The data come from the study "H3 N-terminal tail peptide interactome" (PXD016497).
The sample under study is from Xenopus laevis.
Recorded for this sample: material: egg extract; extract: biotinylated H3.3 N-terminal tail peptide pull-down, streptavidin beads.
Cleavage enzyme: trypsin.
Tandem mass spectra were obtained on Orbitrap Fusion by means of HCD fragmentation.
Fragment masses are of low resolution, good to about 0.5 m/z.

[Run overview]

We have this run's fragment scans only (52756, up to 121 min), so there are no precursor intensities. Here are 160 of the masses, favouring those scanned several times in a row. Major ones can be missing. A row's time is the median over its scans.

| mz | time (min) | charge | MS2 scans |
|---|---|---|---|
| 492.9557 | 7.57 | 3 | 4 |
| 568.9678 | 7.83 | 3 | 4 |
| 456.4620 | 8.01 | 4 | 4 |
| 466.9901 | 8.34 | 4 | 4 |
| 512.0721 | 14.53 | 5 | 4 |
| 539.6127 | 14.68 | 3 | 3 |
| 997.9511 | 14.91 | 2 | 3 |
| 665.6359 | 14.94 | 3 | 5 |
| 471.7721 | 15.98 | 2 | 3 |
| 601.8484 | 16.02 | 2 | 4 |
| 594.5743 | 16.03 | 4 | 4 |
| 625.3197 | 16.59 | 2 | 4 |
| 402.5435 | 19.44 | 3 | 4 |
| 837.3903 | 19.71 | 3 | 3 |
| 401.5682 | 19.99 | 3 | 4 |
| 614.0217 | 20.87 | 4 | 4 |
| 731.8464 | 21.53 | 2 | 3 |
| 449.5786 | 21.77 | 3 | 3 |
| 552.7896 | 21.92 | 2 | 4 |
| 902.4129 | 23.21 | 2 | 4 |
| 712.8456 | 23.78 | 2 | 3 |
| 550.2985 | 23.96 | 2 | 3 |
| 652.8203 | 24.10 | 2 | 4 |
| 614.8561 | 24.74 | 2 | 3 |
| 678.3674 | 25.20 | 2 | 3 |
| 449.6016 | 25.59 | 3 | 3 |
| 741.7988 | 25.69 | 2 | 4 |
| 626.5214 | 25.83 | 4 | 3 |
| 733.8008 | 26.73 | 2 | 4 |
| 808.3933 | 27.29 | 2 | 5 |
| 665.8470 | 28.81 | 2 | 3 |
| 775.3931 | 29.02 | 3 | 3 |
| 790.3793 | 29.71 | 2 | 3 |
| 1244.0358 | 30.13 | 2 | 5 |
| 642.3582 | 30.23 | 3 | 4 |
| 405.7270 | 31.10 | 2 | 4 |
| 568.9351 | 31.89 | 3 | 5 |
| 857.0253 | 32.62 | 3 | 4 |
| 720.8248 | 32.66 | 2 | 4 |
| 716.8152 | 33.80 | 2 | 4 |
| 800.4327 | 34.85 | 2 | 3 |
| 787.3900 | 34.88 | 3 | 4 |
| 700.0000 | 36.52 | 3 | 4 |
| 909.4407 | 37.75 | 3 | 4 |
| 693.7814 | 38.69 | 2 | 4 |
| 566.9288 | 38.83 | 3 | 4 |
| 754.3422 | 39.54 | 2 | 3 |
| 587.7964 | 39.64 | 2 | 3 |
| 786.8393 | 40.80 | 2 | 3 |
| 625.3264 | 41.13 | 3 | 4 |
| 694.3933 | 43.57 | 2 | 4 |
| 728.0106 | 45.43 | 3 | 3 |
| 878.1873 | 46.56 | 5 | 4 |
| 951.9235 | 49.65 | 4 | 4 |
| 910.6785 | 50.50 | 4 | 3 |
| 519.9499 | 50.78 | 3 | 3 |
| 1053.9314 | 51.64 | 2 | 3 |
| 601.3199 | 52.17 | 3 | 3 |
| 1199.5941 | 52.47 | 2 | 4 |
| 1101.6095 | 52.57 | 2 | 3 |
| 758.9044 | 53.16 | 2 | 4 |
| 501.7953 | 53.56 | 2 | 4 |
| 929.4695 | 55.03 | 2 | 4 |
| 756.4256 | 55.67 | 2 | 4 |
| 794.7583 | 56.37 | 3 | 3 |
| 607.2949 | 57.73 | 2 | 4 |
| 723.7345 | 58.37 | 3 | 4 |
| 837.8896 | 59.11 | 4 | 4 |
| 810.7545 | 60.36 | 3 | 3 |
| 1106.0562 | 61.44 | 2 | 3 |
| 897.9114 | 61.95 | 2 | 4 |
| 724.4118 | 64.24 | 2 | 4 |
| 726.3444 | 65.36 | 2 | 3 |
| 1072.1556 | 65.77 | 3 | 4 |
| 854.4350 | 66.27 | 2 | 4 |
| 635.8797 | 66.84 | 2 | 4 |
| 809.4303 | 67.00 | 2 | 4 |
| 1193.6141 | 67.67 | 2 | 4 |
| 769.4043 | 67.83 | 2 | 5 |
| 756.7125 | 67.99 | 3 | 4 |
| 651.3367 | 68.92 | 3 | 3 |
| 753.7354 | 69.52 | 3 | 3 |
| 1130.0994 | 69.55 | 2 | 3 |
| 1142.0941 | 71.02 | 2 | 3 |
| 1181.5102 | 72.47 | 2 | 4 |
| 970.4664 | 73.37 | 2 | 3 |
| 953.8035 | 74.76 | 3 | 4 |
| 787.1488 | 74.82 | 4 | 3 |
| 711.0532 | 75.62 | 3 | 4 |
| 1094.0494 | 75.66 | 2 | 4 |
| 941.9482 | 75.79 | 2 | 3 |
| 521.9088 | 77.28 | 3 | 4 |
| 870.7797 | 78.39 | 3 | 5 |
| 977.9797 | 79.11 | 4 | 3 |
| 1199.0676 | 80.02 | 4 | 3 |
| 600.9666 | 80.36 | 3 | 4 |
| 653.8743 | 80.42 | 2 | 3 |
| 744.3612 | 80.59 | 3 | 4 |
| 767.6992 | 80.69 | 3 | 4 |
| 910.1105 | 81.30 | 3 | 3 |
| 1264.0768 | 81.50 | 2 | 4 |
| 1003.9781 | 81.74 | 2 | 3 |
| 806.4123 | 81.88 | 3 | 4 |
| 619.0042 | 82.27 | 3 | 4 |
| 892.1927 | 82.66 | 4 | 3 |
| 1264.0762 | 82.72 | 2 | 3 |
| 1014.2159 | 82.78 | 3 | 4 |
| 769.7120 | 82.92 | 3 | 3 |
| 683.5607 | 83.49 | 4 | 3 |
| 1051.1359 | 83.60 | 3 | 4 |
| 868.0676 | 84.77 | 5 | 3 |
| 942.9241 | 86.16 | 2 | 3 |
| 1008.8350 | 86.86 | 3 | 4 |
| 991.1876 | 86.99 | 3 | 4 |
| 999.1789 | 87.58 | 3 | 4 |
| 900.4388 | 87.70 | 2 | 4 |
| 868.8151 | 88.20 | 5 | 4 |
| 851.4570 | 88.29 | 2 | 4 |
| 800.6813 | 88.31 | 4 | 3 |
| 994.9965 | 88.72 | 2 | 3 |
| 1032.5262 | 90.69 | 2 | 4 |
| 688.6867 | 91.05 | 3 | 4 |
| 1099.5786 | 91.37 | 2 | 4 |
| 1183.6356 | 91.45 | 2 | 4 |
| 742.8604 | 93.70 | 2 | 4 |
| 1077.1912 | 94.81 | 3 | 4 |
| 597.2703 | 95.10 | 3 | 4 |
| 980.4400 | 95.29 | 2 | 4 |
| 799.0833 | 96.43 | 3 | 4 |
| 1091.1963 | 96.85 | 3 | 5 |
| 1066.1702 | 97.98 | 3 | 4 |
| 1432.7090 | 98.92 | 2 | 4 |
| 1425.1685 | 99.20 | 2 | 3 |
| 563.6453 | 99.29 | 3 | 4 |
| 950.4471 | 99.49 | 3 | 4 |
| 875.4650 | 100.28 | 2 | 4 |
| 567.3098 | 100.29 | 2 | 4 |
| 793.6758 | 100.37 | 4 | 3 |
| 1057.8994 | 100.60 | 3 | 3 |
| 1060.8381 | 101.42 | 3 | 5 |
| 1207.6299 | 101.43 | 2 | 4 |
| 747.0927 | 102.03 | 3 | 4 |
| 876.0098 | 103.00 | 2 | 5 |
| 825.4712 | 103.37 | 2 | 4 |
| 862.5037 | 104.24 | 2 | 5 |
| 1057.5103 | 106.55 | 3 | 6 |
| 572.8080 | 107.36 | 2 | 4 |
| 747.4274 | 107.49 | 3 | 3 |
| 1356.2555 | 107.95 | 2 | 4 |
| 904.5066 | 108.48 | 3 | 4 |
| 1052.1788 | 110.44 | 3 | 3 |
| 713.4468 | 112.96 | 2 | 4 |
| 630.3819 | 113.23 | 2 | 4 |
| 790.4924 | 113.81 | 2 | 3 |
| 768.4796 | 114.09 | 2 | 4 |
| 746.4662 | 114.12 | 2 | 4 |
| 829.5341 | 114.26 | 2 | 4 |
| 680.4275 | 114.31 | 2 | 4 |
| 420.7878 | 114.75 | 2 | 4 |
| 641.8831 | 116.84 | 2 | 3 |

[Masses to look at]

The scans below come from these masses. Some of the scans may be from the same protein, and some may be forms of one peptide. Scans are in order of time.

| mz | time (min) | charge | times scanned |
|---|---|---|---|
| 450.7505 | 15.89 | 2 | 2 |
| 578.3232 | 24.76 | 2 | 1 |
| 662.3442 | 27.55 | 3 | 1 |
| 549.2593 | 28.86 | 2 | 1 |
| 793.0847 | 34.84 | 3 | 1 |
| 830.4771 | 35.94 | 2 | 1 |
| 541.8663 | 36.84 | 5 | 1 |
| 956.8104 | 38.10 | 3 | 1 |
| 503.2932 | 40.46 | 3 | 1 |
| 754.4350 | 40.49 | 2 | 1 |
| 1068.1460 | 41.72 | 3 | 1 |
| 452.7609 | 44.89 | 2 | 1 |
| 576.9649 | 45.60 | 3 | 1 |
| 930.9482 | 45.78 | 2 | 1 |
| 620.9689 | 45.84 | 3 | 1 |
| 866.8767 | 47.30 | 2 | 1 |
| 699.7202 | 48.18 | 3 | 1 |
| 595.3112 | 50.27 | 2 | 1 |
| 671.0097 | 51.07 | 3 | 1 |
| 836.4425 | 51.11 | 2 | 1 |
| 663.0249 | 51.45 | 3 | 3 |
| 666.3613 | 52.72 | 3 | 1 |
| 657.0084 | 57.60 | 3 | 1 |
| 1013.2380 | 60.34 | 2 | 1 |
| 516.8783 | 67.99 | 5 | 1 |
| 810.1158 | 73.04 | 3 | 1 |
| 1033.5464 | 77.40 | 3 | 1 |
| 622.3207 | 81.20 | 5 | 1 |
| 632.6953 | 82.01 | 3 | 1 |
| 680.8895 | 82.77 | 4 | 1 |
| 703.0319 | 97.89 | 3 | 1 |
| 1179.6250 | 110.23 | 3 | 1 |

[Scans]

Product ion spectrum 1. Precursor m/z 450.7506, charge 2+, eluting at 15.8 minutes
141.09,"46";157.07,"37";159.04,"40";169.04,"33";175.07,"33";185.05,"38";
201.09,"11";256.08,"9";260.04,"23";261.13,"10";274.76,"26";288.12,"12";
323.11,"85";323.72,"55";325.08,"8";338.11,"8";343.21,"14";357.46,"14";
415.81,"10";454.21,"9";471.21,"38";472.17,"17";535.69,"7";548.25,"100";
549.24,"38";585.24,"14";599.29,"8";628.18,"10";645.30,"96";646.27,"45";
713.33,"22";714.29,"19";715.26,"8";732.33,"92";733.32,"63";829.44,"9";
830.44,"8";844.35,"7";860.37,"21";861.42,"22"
Interpretation: APSPPLYR
Estimated confidence: confident
From: 60S ribosomal protein L18a (XELAEV_18021206mg, A0A974HR59)
Peak annotations:
548.25,y4
645.30,y5
732.33,y6
323.11,y5^2
141.09,a2
646.27,y5 isotope
549.24,y4 isotope
157.07,y1-18
175.07,y1
169.04,b2
274.76,y4^2
256.08,b3
829.44,y7
338.11,y2

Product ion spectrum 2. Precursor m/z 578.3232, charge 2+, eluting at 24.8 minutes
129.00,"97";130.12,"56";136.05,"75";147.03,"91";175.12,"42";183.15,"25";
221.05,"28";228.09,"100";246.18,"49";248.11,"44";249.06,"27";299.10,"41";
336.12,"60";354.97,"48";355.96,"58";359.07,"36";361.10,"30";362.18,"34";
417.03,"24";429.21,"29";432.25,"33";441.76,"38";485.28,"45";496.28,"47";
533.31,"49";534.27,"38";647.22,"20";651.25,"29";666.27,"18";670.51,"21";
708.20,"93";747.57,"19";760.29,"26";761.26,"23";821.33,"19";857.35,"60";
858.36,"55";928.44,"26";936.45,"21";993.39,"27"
Interpretation: LNAPLNPTTSK
Estimated confidence: confident
From: Treacher Collins-Franceschetti syndrome 1 S homeolog isoform X1 (tcof1.S, A0A8J0UYA2)
Peak annotations:
228.09,b2
129.00,y1-18
147.03,y1
857.35,y8
533.31,y5
299.10,b3
429.21,y8^2
760.29,y7
928.44,y9
647.22,y6
821.33,b8

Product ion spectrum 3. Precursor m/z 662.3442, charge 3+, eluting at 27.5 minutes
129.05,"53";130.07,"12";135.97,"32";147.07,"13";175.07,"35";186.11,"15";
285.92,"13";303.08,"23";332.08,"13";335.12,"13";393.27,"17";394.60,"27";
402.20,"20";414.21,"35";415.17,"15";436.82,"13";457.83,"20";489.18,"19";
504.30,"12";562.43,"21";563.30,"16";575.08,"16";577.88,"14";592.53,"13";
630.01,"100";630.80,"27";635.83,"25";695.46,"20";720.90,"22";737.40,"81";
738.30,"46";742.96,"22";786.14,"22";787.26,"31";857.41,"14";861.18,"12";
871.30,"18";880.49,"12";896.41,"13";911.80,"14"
Interpretation: unassigned

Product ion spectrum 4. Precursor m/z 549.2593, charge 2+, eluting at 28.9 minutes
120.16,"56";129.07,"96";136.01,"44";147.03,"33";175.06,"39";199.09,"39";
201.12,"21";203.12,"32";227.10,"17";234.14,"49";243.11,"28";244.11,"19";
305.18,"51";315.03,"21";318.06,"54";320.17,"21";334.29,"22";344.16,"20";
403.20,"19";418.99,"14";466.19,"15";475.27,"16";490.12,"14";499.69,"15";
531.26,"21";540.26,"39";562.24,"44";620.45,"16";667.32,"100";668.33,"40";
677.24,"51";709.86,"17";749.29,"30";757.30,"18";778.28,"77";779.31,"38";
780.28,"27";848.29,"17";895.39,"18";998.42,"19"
Interpretation: DGFTDSGIASK
Estimated confidence: confident
From: Ataxin-2 isoform X1 (atxn2.S, A0A8J0UAB1)
Peak annotations:
129.07,y1-18
778.28,y8
120.16,imm. F
305.18,y3
677.24,y7
234.14,y2
562.24,y6
540.26,p-18^2
779.31,y8 isotope
147.03,y1
320.17,b3
403.20,b4-18
475.27,y5

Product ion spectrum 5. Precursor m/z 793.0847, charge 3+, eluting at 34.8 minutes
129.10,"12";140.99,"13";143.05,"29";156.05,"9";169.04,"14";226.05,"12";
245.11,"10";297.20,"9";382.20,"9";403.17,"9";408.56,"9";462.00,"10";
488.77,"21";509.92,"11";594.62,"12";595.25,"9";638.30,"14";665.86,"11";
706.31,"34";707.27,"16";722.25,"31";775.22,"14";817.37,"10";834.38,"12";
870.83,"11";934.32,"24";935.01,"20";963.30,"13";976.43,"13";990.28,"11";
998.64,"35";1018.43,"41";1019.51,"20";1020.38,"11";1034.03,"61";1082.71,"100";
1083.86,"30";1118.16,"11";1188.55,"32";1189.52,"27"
Interpretation: AAAPAQQGRPLQPQEQPFLSSR
Estimated confidence: tentative
Also possible: AAAPAQQGRPIQPQEQPFLSSR [tentative]
Mass alone cannot separate the I and L versions.
From: Protein transport protein SEC23 (sec23a.S, A0A1L8G1U5)
Peak annotations for the leading candidate:
1082.71,y19^2
1034.03,y18^2
998.64,y17^2
706.31,y6
1188.55,y10
722.25,y19^3
143.05,b2
934.32,y16^2
707.27,y6 isotope
638.30,b7
963.30,y8
834.38,y7
870.83,y15^2
1118.16,y20^2
245.11,y2-17
817.37,y7-17
156.05,b4^2
595.25,b12^2
382.20,b5

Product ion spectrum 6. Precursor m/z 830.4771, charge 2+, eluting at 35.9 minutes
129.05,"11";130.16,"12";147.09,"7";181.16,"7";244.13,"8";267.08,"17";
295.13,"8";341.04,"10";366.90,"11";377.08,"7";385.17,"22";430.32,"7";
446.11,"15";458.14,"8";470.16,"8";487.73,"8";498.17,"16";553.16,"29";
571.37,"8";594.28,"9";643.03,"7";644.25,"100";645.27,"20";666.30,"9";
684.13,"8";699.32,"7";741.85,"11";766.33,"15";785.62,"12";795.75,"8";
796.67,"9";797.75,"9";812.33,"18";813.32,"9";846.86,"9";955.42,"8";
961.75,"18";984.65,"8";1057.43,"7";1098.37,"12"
Interpretation: EGREVLQLLEKAFK
Estimated confidence: leaning
Peak annotations:
553.16,b5-18
812.33,b7
766.33,y13^2
130.16,y1-17
129.05,y1-18
813.32,b7 isotope
666.30,b6-18
571.37,b5
684.13,b6 or b12^2
147.09,y1

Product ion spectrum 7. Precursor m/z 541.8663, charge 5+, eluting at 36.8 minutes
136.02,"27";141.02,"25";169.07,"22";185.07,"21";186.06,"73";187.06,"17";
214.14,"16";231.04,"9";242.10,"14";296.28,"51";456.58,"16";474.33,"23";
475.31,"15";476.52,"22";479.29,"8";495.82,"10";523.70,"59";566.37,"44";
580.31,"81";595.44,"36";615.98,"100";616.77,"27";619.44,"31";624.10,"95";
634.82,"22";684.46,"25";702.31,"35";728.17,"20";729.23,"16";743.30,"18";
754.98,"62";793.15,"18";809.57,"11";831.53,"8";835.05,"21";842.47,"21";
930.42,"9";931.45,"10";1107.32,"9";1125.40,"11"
Interpretation: NVDDGTSDRQYSHALVAGIDRYPR
Estimated confidence: confident
From: 60S ribosomal protein L27 (rpl27.L, A0A1L8ETY8)
Peak annotations:
615.98,y11^2
580.31,y10^2
186.06,a2
754.98,y20^3
523.70,y9^2
296.28,y4^2
702.31,y18^3
136.02,imm. Y
684.46,y12^2
474.33,y8^2
634.82,y16^3
728.17,y13^2
793.15,y21^3
214.14,b2
809.57,y14^2
930.42,y8-17
831.53,y22^3

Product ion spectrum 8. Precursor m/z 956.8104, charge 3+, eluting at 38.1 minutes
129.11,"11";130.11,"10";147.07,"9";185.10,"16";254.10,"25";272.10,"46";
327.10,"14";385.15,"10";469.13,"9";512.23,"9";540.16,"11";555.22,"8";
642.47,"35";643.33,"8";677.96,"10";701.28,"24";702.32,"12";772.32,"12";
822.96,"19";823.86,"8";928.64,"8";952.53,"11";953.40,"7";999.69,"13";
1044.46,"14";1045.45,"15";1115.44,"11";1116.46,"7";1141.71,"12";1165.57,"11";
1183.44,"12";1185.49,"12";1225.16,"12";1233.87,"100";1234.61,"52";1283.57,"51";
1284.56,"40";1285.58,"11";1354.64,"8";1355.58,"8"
Interpretation: LASMPSGGAVAAAASGGSAAPAAGGSAAPAEEKK
Estimated confidence: fairly confident
From: Large ribosomal subunit protein P2 (rplp2.L, Q0IHG1)
Peak annotations:
1233.87,y30^2
1283.57,y14
272.10,b3
1284.56,y14 isotope
642.47,y14^2
254.10,b3-18
701.28,y6 or b8
822.96,y30^3
185.10,b2
1044.46,y11
999.69,y24^2
1141.71,y28^2
1185.49,y29^2
772.32,y7 or b9
1115.44,y12
677.96,y15^2
385.15,b4-18
147.07,y1
928.64,y22^2
1354.64,y15
1116.46,y12 isotope

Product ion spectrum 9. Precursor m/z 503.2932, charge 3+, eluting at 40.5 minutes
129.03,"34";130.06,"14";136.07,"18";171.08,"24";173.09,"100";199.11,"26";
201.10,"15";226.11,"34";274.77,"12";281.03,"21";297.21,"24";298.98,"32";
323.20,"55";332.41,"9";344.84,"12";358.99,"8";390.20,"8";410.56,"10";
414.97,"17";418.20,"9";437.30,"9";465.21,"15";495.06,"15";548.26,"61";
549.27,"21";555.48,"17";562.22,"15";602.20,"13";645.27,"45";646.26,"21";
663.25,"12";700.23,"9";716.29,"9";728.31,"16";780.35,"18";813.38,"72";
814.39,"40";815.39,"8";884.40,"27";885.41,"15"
Interpretation: SLPTPKAPAPPLYR
Estimated confidence: confident
From: a variant or close relative of 60S ribosomal protein L18a (XELAEV_18021206mg, A0A974HR59)
Peak annotations:
173.09,a2
813.38,y7
548.26,y4
323.20,y5^2
645.27,y5
814.39,y7 isotope
226.11,y3^2
884.40,y8
646.26,y5 isotope
549.27,y4 isotope
136.07,imm. Y
555.48,y10^2
885.41,y8 isotope
201.10,b2
274.77,y4^2
716.29,y6

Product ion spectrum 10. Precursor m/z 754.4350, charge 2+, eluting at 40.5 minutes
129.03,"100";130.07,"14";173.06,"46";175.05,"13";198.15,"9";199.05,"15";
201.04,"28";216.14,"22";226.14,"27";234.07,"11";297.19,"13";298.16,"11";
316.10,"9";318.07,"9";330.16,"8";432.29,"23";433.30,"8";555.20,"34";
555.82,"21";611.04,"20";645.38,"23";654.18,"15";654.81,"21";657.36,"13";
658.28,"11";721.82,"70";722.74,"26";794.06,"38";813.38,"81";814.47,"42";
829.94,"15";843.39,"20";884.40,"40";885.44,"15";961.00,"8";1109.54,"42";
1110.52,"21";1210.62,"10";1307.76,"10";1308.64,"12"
Same neutral mass as scan 9, at another charge and at about the same time. Recurring here: scan 9's b2, y5, y7, y8 and y10^2.
Interpretation: SLPTPKAPAPPLYR
Estimated confidence: confident
From: a variant or close relative of 60S ribosomal protein L18a (XELAEV_18021206mg, A0A974HR59)
Peak annotations:
813.38,y7
173.06,a2
814.47,y7 isotope
1109.54,y10
884.40,y8
555.20,y10^2
201.04,b2
645.38,y5
432.29,b9^2
654.81,y12^2
1110.52,y10 isotope
885.44,y8 isotope
175.05,y1
1210.62,y11
1307.76,y12

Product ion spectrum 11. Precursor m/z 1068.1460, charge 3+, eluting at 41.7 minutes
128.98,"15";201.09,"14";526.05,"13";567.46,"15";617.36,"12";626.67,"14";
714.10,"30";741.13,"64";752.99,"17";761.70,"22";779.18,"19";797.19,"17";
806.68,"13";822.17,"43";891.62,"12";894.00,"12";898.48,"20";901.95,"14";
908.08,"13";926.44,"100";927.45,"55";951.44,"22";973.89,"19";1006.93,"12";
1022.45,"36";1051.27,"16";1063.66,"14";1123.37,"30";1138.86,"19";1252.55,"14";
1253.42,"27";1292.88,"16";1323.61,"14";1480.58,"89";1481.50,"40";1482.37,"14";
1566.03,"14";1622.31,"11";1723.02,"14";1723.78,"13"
Interpretation: no confident match

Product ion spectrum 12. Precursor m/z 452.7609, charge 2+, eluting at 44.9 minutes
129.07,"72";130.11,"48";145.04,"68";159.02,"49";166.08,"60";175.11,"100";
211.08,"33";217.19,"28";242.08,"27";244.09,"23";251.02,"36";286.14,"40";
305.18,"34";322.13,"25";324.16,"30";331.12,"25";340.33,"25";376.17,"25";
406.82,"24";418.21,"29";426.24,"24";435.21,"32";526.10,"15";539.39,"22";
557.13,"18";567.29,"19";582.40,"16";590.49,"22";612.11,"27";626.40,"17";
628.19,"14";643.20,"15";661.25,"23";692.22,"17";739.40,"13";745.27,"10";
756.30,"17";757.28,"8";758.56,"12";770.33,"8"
Interpretation: none found

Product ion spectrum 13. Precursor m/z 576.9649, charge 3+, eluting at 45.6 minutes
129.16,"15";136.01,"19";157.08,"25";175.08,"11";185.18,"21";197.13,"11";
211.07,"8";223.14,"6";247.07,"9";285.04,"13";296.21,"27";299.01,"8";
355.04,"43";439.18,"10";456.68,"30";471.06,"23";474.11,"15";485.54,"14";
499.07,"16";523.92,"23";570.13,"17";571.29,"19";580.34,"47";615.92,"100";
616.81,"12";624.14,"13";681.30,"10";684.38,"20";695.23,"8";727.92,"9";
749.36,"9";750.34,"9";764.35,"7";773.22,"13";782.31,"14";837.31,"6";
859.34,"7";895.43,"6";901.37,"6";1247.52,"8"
Compared with scan 7, the neutral mass is about 976.42 Da lighter. The peaks in common include that scan's y4^2, y8^2, y9^2, y10^2, y11^2, y12^2 and y13^2.
Interpretation: (pyro)-QYSHALVAGIDRYPR
Estimated confidence: confident
From: 60S ribosomal protein L27 (rpl27.L, A0A1L8ETY8)
Peak annotations:
615.92,y11^2
580.34,y10^2
456.68,y12^3
296.21,y4^2
157.08,y1-18
523.92,y9^2
471.06,a4
684.38,y12^2
136.01,imm. Y
570.13,b5
499.07,b4
474.11,y8^2
485.54,y13^3
782.31,b7
175.08,y1
439.18,y7^2
727.92,y13^2
247.07,a2
859.34,y7-17
764.35,b7-18

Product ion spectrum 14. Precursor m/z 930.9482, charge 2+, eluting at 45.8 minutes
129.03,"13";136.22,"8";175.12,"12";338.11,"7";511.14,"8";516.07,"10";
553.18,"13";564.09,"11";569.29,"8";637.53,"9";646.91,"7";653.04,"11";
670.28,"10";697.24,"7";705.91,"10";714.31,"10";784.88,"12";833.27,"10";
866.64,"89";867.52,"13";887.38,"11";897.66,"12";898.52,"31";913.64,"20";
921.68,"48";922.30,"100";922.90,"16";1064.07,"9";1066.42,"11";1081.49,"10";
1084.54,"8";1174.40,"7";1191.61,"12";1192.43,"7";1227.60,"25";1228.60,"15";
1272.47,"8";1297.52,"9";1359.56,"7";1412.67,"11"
Interpretation: EYRDLTTAAAVTQCYR
Estimated confidence: confident
From: 60S ribosomal protein L18a (XELAEV_18021206mg, A0A974HR59)
Peak annotations:
922.30,p-18^2
866.64,y15^2
175.12,y1
784.88,y14^2
1191.61,b11
1066.42,y10-17
1412.67,y13
564.09,b4
670.28,y5
1297.52,y12
569.29,y4
511.14,b9^2
136.22,imm. Y
646.91,b12^2
1192.43,b11 isotope
338.11,y2

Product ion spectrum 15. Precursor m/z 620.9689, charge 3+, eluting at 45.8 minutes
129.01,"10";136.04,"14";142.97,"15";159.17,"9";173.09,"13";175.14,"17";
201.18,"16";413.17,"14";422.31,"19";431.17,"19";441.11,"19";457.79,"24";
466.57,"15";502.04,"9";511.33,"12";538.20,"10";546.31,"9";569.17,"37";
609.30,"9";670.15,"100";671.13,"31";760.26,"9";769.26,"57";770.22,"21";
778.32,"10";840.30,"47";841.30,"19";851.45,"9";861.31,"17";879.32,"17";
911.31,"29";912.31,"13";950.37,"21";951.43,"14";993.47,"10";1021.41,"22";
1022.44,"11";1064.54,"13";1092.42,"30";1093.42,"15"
Same neutral mass as scan 14, in a different charge state and at about the same time. Shared peaks include scan 14's b9^2, y1, y4 and y5.
Interpretation: EYRDLTTAAAVTQCYR
Estimated confidence: confident
From: 60S ribosomal protein L18a (XELAEV_18021206mg, A0A974HR59)
Peak annotations:
670.15,y5
769.26,y6
840.30,y7
569.17,y4
671.13,y5 isotope
1092.42,b10
911.31,y8
1021.41,b9
950.37,b8
770.22,y6 isotope
441.11,y3
841.30,y7 isotope
431.17,b3-18 or b7-18^2
175.14,y1
879.32,b7
861.31,b7-18
1093.42,b10 isotope
136.04,imm. Y
951.43,b8 isotope
912.31,y8 isotope
511.33,b9^2
1022.44,b9 isotope
778.32,b6
538.20,b10-17^2 or b10-18^2
760.26,b6-18

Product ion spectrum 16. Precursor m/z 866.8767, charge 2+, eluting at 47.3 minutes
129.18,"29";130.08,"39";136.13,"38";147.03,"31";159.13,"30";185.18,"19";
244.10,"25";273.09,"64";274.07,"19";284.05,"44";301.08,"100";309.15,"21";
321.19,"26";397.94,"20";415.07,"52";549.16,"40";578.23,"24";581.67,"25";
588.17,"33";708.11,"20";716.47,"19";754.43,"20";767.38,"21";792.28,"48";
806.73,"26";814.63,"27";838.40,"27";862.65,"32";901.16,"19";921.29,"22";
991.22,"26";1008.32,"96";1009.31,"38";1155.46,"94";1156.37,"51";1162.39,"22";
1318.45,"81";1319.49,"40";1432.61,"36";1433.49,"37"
Interpretation: NWNYFSENESESVK
Estimated confidence: confident
From: DnaJ homolog subfamily C member 2 (dnajc2.S, A0A974HRH8)
Peak annotations:
301.08,b2
1008.32,y9
1155.46,y10
1318.45,y11
273.09,a2
415.07,b3
1156.37,y10 isotope
792.28,y7
284.05,b2-17
1319.49,y11 isotope
549.16,y5
1009.31,y9 isotope
136.13,imm. Y
1433.49,y12 isotope
1432.61,y12
147.03,y1
159.13,imm. W
578.23,b4
921.29,y8
397.94,b3-17
708.11,b5-17

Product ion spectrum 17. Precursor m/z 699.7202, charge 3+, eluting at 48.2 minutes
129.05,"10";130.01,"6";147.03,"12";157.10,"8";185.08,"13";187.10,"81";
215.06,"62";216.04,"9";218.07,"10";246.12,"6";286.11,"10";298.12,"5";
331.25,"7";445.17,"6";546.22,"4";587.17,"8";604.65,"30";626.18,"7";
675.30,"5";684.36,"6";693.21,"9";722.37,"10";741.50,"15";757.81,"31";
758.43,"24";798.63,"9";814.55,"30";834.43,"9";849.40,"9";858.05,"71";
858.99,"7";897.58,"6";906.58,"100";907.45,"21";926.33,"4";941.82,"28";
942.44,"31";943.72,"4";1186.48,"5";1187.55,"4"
Interpretation: TLAPSIATRPQWTQTNLAK
Estimated confidence: confident
From: Treacher Collins-Franceschetti syndrome 1 S homeolog isoform X1 (tcof1.S, A0A8J0UYA2)
Peak annotations:
906.58,y16^2
187.10,a2
858.05,y15^2
215.06,b2
757.81,y13^2
942.44,y17^2
604.65,y16^3
814.55,y14^2
147.03,y1
286.11,b3
722.37,y12^2
129.05,y1-18
218.07,y2
849.40,y15-17^2 or y15-18^2
331.25,y3
897.58,y16-18^2
445.17,y4
1186.48,y10
546.22,y5
1187.55,y10 isotope

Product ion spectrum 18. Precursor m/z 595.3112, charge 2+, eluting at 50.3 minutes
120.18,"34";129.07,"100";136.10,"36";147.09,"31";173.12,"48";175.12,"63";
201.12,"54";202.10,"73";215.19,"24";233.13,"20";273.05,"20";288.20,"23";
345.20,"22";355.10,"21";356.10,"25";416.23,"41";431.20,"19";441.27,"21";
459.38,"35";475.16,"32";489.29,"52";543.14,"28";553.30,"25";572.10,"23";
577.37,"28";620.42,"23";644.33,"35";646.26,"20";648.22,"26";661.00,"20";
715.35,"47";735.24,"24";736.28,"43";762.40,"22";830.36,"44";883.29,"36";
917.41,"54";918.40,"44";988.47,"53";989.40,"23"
Interpretation: no confident match

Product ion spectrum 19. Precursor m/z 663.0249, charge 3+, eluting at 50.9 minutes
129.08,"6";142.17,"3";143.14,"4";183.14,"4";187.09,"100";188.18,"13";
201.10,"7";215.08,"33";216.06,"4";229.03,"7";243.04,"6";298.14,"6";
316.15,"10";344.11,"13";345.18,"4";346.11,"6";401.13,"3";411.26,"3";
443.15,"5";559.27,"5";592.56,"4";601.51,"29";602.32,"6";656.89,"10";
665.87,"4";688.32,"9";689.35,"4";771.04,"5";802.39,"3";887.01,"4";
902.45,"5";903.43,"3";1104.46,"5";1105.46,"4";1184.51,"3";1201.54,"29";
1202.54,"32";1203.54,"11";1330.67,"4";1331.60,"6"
Interpretation: TITLEVEPSDTIENVKAK
Estimated confidence: confident
From: Polyubiquitin (P62972)
Peak annotations:
187.09,a2
215.08,b2
601.51,y11^2
1201.54,y11
316.15,b3
688.32,y6
201.10,y2-17
129.08,y1-18
298.14,b3-18
346.11,y3
559.27,y5
902.45,y8
1104.46,y10
887.01,y16^2
1330.67,y12
665.87,y12^2
689.35,y6 isotope
411.26,b4-18
1184.51,y11-17
903.43,y8 isotope

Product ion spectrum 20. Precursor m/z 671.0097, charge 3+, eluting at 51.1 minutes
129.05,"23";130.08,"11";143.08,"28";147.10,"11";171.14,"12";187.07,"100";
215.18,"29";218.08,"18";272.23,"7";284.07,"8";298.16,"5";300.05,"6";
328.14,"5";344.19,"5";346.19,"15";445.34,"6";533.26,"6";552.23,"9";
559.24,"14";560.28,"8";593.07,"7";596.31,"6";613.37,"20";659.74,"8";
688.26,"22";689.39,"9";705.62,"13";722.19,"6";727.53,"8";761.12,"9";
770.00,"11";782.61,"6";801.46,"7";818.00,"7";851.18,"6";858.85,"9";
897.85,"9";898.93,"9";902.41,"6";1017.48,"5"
Against scan 19, this peptide measures about 23.95 Da heavier. Shared peaks include scan 19's b2, y3, y5, y6 and y8. Moved by the same mass, divided by the ion's charge: scan 19's y16^2 to 898.93.
Interpretation: TITLEVEPSDTIENVKAK with an aluminium ion in place of three protons (+23.958 Da) (unlocalised)
Estimated confidence: fairly confident
From: Polyubiquitin (P62972)
Peak annotations:
187.07,a2
215.18,b2
129.05,y1-18
688.26,y6
218.08,y2
346.19,y3
559.24,y5
147.10,y1
898.93,y16^2
897.85,b16^2
689.39,y6 isotope
727.53,y13^2
801.46,y7
902.41,y8
445.34,y4
298.16,b3-18
1017.48,y9
328.14,y3-18

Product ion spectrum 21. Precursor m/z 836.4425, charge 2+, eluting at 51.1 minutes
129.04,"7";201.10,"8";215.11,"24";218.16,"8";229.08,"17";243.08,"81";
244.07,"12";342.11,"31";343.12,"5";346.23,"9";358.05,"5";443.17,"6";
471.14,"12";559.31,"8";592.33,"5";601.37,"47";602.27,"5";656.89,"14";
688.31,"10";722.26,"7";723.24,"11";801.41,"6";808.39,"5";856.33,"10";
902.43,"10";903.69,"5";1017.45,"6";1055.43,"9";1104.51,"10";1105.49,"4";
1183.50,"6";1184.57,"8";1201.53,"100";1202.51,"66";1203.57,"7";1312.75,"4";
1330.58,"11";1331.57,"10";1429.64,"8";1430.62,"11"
Compared with scan 19, the neutral mass is about 315.18 Da lighter. Shared peaks include that scan's y3, y5, y6, y8, y10, y11, y11^2 and y12.
Interpretation: LEVEPSDTIENVKAK
Estimated confidence: confident
From: Polyubiquitin (P62972)
Peak annotations:
1201.53,y11
243.08,b2
1202.51,y11 isotope
601.37,y11^2
342.11,b3
215.11,a2
656.89,y12-18^2
471.14,b4
1330.58,y12
688.31,y6
902.43,y8
1104.51,y10
1331.57,y12 isotope
346.23,y3
201.10,y2-17
559.31,y5
1429.64,y13
218.16,y2
1184.57,y11-17
129.04,y1-18
443.17,a4
801.41,y7
1183.50,y11-18
1017.45,y9
592.33,y11-18^2
1105.49,y10 isotope

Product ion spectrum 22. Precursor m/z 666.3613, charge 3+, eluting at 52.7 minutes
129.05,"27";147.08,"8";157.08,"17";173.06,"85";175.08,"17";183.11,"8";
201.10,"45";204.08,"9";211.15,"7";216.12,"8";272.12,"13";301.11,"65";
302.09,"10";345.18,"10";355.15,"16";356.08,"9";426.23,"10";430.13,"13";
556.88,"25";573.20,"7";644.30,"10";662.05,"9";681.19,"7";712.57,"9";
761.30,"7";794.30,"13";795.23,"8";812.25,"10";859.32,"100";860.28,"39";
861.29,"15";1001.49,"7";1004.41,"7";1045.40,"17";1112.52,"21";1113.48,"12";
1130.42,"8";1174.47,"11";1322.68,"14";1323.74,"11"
Interpretation: SLASSQTPIPYHTISIPGK
Estimated confidence: fairly confident
From: Treacher Collins-Franceschetti syndrome 1 S homeolog isoform X1 (tcof1.S, A0A8J0UYA2)
Peak annotations:
173.06,a2
301.11,y3
201.10,b2
129.05,y1-18
556.88,y10^2
1112.52,y10
1322.68,y12
272.12,b3
1113.48,y10 isotope
1323.74,y12 isotope
712.57,y13^2
662.05,y12^2
204.08,y2
183.11,b2-18
147.08,y1
573.20,b11^2

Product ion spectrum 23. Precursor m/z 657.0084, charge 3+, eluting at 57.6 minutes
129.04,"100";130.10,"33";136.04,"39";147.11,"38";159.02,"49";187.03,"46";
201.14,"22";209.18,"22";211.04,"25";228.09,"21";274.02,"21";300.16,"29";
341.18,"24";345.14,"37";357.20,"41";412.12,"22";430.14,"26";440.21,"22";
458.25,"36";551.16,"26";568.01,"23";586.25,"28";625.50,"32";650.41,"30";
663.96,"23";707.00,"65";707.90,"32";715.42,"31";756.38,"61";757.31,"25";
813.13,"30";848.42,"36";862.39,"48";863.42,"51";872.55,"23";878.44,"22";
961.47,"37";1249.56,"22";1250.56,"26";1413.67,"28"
Interpretation: ASGEIVYCGQVFEKTPLK
Estimated confidence: confident
From: 60S ribosomal protein L18a (XELAEV_18021206mg, A0A974HR59)
Peak annotations:
129.04,y1-18
707.00,y12^2
756.38,y13^2 or b14^2
159.02,b2
862.39,y7
357.20,y3
136.04,imm. Y
147.11,y1
345.14,b4
961.47,y8
458.25,y4
625.50,y11^2
715.42,y6
813.13,y14^2
586.25,y5
430.14,a5
440.21,b5-18 or y4-18
412.12,b8^2
1249.56,y11

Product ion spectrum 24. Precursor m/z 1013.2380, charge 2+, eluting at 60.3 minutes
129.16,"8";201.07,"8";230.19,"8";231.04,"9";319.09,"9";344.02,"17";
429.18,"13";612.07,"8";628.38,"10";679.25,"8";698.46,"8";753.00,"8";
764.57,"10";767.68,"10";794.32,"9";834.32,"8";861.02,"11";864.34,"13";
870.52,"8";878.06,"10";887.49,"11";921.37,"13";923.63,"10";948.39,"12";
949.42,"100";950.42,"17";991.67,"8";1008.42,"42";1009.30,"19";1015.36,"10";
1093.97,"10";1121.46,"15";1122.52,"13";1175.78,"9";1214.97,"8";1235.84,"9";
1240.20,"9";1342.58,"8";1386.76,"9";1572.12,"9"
Interpretation: not identified

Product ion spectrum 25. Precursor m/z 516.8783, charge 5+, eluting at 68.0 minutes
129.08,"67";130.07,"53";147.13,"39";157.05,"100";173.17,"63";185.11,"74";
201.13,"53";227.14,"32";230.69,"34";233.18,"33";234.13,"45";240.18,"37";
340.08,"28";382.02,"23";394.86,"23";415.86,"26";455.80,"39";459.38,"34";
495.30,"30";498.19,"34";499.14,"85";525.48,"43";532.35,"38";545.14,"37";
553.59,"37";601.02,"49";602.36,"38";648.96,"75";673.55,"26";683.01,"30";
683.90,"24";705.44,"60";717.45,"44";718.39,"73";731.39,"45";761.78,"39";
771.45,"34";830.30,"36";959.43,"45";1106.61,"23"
Interpretation: MKEVEGSLLALIHQHLQQAGYSK
Estimated confidence: fairly confident
From: Treacher Collins-Franceschetti syndrome 1 S homeolog isoform X1 (tcof1.S, A0A8J0UYA2)
Peak annotations:
648.96,y11^2
705.44,y12^2
601.02,b16^3
234.13,y2
525.48,y5
147.13,y1
532.35,y14^3

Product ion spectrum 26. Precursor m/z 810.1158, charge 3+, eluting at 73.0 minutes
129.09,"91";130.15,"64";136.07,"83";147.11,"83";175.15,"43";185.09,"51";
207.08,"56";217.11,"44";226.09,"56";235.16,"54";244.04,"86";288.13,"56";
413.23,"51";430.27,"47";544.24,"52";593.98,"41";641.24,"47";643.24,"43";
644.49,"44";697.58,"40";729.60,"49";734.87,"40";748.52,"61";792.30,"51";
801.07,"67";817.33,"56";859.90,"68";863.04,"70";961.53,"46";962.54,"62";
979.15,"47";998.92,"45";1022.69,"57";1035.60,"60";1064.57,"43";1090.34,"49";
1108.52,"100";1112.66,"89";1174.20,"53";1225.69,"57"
Interpretation: FSAYIKNPNPALNQNLVNGLLK
Estimated confidence: confident
From: Chloride intracellular channel protein (clic1.L, Q6GP73)
Peak annotations:
129.09,y1-18
1112.66,y10
147.11,y1
136.07,imm. Y
859.90,y16^2
1035.60,b9
1225.69,y11
288.13,b3-18
207.08,a2
235.16,b2
544.24,y5
430.27,y4
217.11,b2-18
697.58,y13^2

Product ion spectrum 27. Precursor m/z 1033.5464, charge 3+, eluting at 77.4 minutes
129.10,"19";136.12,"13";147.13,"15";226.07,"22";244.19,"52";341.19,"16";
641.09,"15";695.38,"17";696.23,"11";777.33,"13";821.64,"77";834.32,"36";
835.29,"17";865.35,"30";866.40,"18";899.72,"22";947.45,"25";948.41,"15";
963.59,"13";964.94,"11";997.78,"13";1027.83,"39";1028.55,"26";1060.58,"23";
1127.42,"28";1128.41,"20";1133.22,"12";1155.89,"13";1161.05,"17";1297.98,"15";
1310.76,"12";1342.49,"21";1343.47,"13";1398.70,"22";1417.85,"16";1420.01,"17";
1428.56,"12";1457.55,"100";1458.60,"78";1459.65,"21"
Interpretation: AYLRDFVYVSQDPKDQLLLGPTYATPK
Estimated confidence: confident
From: Trifunctional enzyme subunit beta, mitochondrial (XELAEV_18028316mg, A0A974HKZ7)
Peak annotations:
1457.55,b12
1458.60,b12 isotope
821.64,y15^2
244.19,y2
1027.83,p-18^3
834.32,y8
865.35,b7
1127.42,b9
1028.55,b8
947.45,y9
1060.58,y10
899.72,b15^2
226.07,y2-18
1398.70,y13-18
1342.49,b11
1128.41,b9 isotope
129.10,y1-18
866.40,b7 isotope
835.29,y8 isotope
147.13,y1
948.41,y9 isotope
1297.98,y23^2
136.12,imm. Y
963.59,b16^2
1343.47,b11 isotope
777.33,y7
1428.56,b25^2
1133.22,b19^2

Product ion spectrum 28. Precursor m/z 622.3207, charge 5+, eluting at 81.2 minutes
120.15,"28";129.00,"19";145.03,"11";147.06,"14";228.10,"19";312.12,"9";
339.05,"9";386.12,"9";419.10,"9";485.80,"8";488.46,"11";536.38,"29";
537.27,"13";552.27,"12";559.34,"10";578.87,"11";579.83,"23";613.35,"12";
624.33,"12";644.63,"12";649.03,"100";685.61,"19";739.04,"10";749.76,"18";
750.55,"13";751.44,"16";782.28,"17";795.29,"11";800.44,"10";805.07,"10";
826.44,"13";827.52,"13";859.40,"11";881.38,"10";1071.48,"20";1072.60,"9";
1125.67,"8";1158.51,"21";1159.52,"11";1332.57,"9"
Interpretation: KKSADCMPLPSLVVCPPTLTGHWVDEVGK
Estimated confidence: fairly confident
From: TATA-binding protein-associated factor 172 (btaf1.L, A0A1L8FJ72)
Peak annotations:
536.38,b10^2
579.83,b11^2
1158.51,b11
1071.48,b10
129.00,y1-18 or b2^2
749.76,y21^3
782.28,y22^3
147.06,y1
826.44,b16-18^2
1159.52,b11 isotope
1072.60,b10 isotope

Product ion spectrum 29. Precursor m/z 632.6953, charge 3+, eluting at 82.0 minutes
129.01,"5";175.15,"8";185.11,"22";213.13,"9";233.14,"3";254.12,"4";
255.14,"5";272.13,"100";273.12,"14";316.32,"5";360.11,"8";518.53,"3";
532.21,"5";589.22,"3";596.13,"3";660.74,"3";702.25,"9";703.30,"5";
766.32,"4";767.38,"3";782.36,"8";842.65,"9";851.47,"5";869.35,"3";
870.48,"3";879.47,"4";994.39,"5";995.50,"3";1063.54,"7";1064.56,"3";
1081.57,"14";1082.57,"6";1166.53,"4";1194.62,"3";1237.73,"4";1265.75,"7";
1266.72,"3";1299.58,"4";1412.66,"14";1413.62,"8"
Interpretation: LVINRLGLDSLAPFDPR
Estimated confidence: confident
From: Formimidoyltransferase-cyclodeaminase (XELAEV_18044802mg, A0A974BZQ9)
Peak annotations:
272.13,y2
185.11,a2
1081.57,b10
842.65,y15^2
702.25,y6
213.13,b2
175.15,y1
1265.75,b12
1063.54,b10-18
1082.57,b10 isotope
532.21,b10-18^2
316.32,y5^2
994.39,b9
255.14,y2-17
703.30,y6 isotope
254.12,y2-18
766.32,b7
879.47,b8
1266.72,b12 isotope
995.50,b9 isotope
1194.62,b11

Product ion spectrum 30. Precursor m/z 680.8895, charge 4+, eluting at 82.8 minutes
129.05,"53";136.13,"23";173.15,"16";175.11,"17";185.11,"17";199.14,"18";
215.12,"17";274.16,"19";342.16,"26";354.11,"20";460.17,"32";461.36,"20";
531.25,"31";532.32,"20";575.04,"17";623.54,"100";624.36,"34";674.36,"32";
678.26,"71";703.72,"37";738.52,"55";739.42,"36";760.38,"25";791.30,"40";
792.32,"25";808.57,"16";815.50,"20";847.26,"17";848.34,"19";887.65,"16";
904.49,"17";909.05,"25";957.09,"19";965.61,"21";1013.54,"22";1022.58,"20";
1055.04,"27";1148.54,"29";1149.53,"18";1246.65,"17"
Interpretation: KKPDILKDLAPGAQPPFLLFAGEVR
Estimated confidence: fairly confident
From: Chloride intracellular channel protein (clic1.L, Q6GP73)
Peak annotations:
623.54,y11^2
678.26,y6
738.52,b14^2
129.05,b2^2
791.30,y7
460.17,y4
674.36,b13^2
531.25,y5
1148.54,y10
792.32,y7 isotope
909.05,b17^2
965.61,b18^2
354.11,b3
1022.58,b19^2
274.16,y2
1149.53,y10 isotope
175.11,y1
904.49,y8

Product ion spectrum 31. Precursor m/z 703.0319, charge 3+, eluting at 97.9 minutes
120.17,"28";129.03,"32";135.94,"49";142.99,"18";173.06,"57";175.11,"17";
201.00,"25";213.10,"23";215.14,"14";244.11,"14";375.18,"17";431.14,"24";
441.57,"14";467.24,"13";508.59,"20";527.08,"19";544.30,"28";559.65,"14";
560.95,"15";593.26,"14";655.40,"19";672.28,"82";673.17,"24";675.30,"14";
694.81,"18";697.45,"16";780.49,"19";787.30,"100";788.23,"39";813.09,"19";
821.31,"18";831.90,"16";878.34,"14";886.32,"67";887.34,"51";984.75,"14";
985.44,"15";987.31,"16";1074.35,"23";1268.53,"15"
Interpretation: TVFTFVGSPDAVVDGALNAAR
Estimated confidence: fairly confident
From: Formimidoyltransferase-cyclodeaminase (XELAEV_18044802mg, A0A974BZQ9)
Peak annotations:
787.30,y8
672.28,y7
886.32,y9
173.06,a2
788.23,y8 isotope
544.30,y5
201.00,b2
431.14,y4
673.17,y7 isotope
175.11,y1
985.44,y10
1268.53,y13

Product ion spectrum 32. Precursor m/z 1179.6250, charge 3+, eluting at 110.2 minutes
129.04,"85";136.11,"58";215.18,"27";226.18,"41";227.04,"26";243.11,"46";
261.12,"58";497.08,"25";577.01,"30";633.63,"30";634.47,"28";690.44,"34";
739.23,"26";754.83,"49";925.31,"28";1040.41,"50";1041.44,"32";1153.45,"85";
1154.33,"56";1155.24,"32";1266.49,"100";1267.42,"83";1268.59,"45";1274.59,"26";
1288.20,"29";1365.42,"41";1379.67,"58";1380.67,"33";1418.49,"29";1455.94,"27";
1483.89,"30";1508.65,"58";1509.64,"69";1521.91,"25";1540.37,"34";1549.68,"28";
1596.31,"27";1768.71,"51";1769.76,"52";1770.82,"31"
Interpretation: no reliable match

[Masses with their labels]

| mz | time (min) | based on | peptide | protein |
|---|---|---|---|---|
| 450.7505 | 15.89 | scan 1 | APSPPLYR | 60S ribosomal protein L18a (A0A974HR59) |
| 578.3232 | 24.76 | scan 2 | LNAPLNPTTSK | tcof1.S |
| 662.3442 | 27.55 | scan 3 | not assigned | - |
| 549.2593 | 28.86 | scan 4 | DGFTDSGIASK | atxn2.S |
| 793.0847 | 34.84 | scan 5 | AAAPAQQGRPLQPQEQPFLSSR (I or L uncertain) | sec23a.S |
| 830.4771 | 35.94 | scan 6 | EGREVLQLLEKAFK (uncertain) | - |
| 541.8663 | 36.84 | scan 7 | NVDDGTSDRQYSHALVAGIDRYPR | rpl27.L |
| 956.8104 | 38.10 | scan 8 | LASMPSGGAVAAAASGGSAAPAAGGSAAPAEEKK | rplp2.L |
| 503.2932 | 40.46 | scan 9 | SLPTPKAPAPPLYR | a variant or close relative of 60S ribosomal protein L18a (A0A974HR59) |
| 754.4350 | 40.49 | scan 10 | SLPTPKAPAPPLYR | a variant or close relative of 60S ribosomal protein L18a (A0A974HR59) |
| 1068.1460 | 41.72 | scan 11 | not assigned | - |
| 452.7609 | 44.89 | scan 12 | not assigned | - |
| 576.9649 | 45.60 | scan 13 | (pyro)-QYSHALVAGIDRYPR | rpl27.L |
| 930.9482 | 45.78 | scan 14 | EYRDLTTAAAVTQCYR | 60S ribosomal protein L18a (A0A974HR59) |
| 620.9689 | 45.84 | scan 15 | EYRDLTTAAAVTQCYR | 60S ribosomal protein L18a (A0A974HR59) |
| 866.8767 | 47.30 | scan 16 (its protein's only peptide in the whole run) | NWNYFSENESESVK | dnajc2.S (rests on one peptide) |
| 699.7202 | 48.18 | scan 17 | TLAPSIATRPQWTQTNLAK | tcof1.S |
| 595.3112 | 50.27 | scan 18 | not assigned | - |
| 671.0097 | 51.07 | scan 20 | TITLEVEPSDTIENVKAK + an aluminium ion in place of three protons (+23.958 Da) (site open) | Polyubiquitin (P62972) |
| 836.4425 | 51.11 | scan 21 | LEVEPSDTIENVKAK | Polyubiquitin (P62972) |
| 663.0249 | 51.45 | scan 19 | TITLEVEPSDTIENVKAK | Polyubiquitin (P62972) |
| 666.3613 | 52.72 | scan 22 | SLASSQTPIPYHTISIPGK | tcof1.S |
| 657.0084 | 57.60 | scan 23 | ASGEIVYCGQVFEKTPLK | 60S ribosomal protein L18a (A0A974HR59) |
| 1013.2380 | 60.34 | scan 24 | not assigned | - |
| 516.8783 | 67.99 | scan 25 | MKEVEGSLLALIHQHLQQAGYSK | tcof1.S |
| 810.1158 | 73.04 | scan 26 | FSAYIKNPNPALNQNLVNGLLK | clic1.L |
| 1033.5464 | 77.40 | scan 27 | AYLRDFVYVSQDPKDQLLLGPTYATPK | Trifunctional enzyme subunit beta, mitochondrial (A0A974HKZ7) |
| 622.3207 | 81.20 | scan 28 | KKSADCMPLPSLVVCPPTLTGHWVDEVGK | btaf1.L |
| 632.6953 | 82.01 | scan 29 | LVINRLGLDSLAPFDPR | Formimidoyltransferase-cyclodeaminase (A0A974BZQ9) |
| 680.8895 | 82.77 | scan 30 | KKPDILKDLAPGAQPPFLLFAGEVR | clic1.L |
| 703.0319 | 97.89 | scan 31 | TVFTFVGSPDAVVDGALNAAR | Formimidoyltransferase-cyclodeaminase (A0A974BZQ9) |
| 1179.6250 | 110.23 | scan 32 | not assigned | - |

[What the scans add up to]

- Scans 1, 9, 10, 14, 15 and 23: 4 peptides of 60S ribosomal protein L18a (XELAEV_18021206mg, A0A974HR59) or of its close relatives.
- Scans 2, 17, 22 and 25: 4 peptides of Treacher Collins-Franceschetti syndrome 1 S homeolog isoform X1 (tcof1.S, A0A8J0UYA2). These scans cover residues 1-23, 829-847, 894-912 and 1280-1290 of its 1649 residues.
- Scans 7 and 13: 2 peptides of 60S ribosomal protein L27 (rpl27.L, A0A1L8ETY8). These scans cover residues 28-51 of its 136 residues.
- Scans 19, 20 and 21: 2 peptides of Polyubiquitin (P62972). These scans cover residues 27-44 of its 167 residues.
- Scans 26 and 30: 2 peptides of Chloride intracellular channel protein (clic1.L, Q6GP73). These scans cover residues 49-73 and 113-134 of its 240 residues.
- Scans 29 and 31: 2 peptides of Formimidoyltransferase-cyclodeaminase (XELAEV_18044802mg, A0A974BZQ9). These scans cover residues 47-67 and 302-318 of its 551 residues.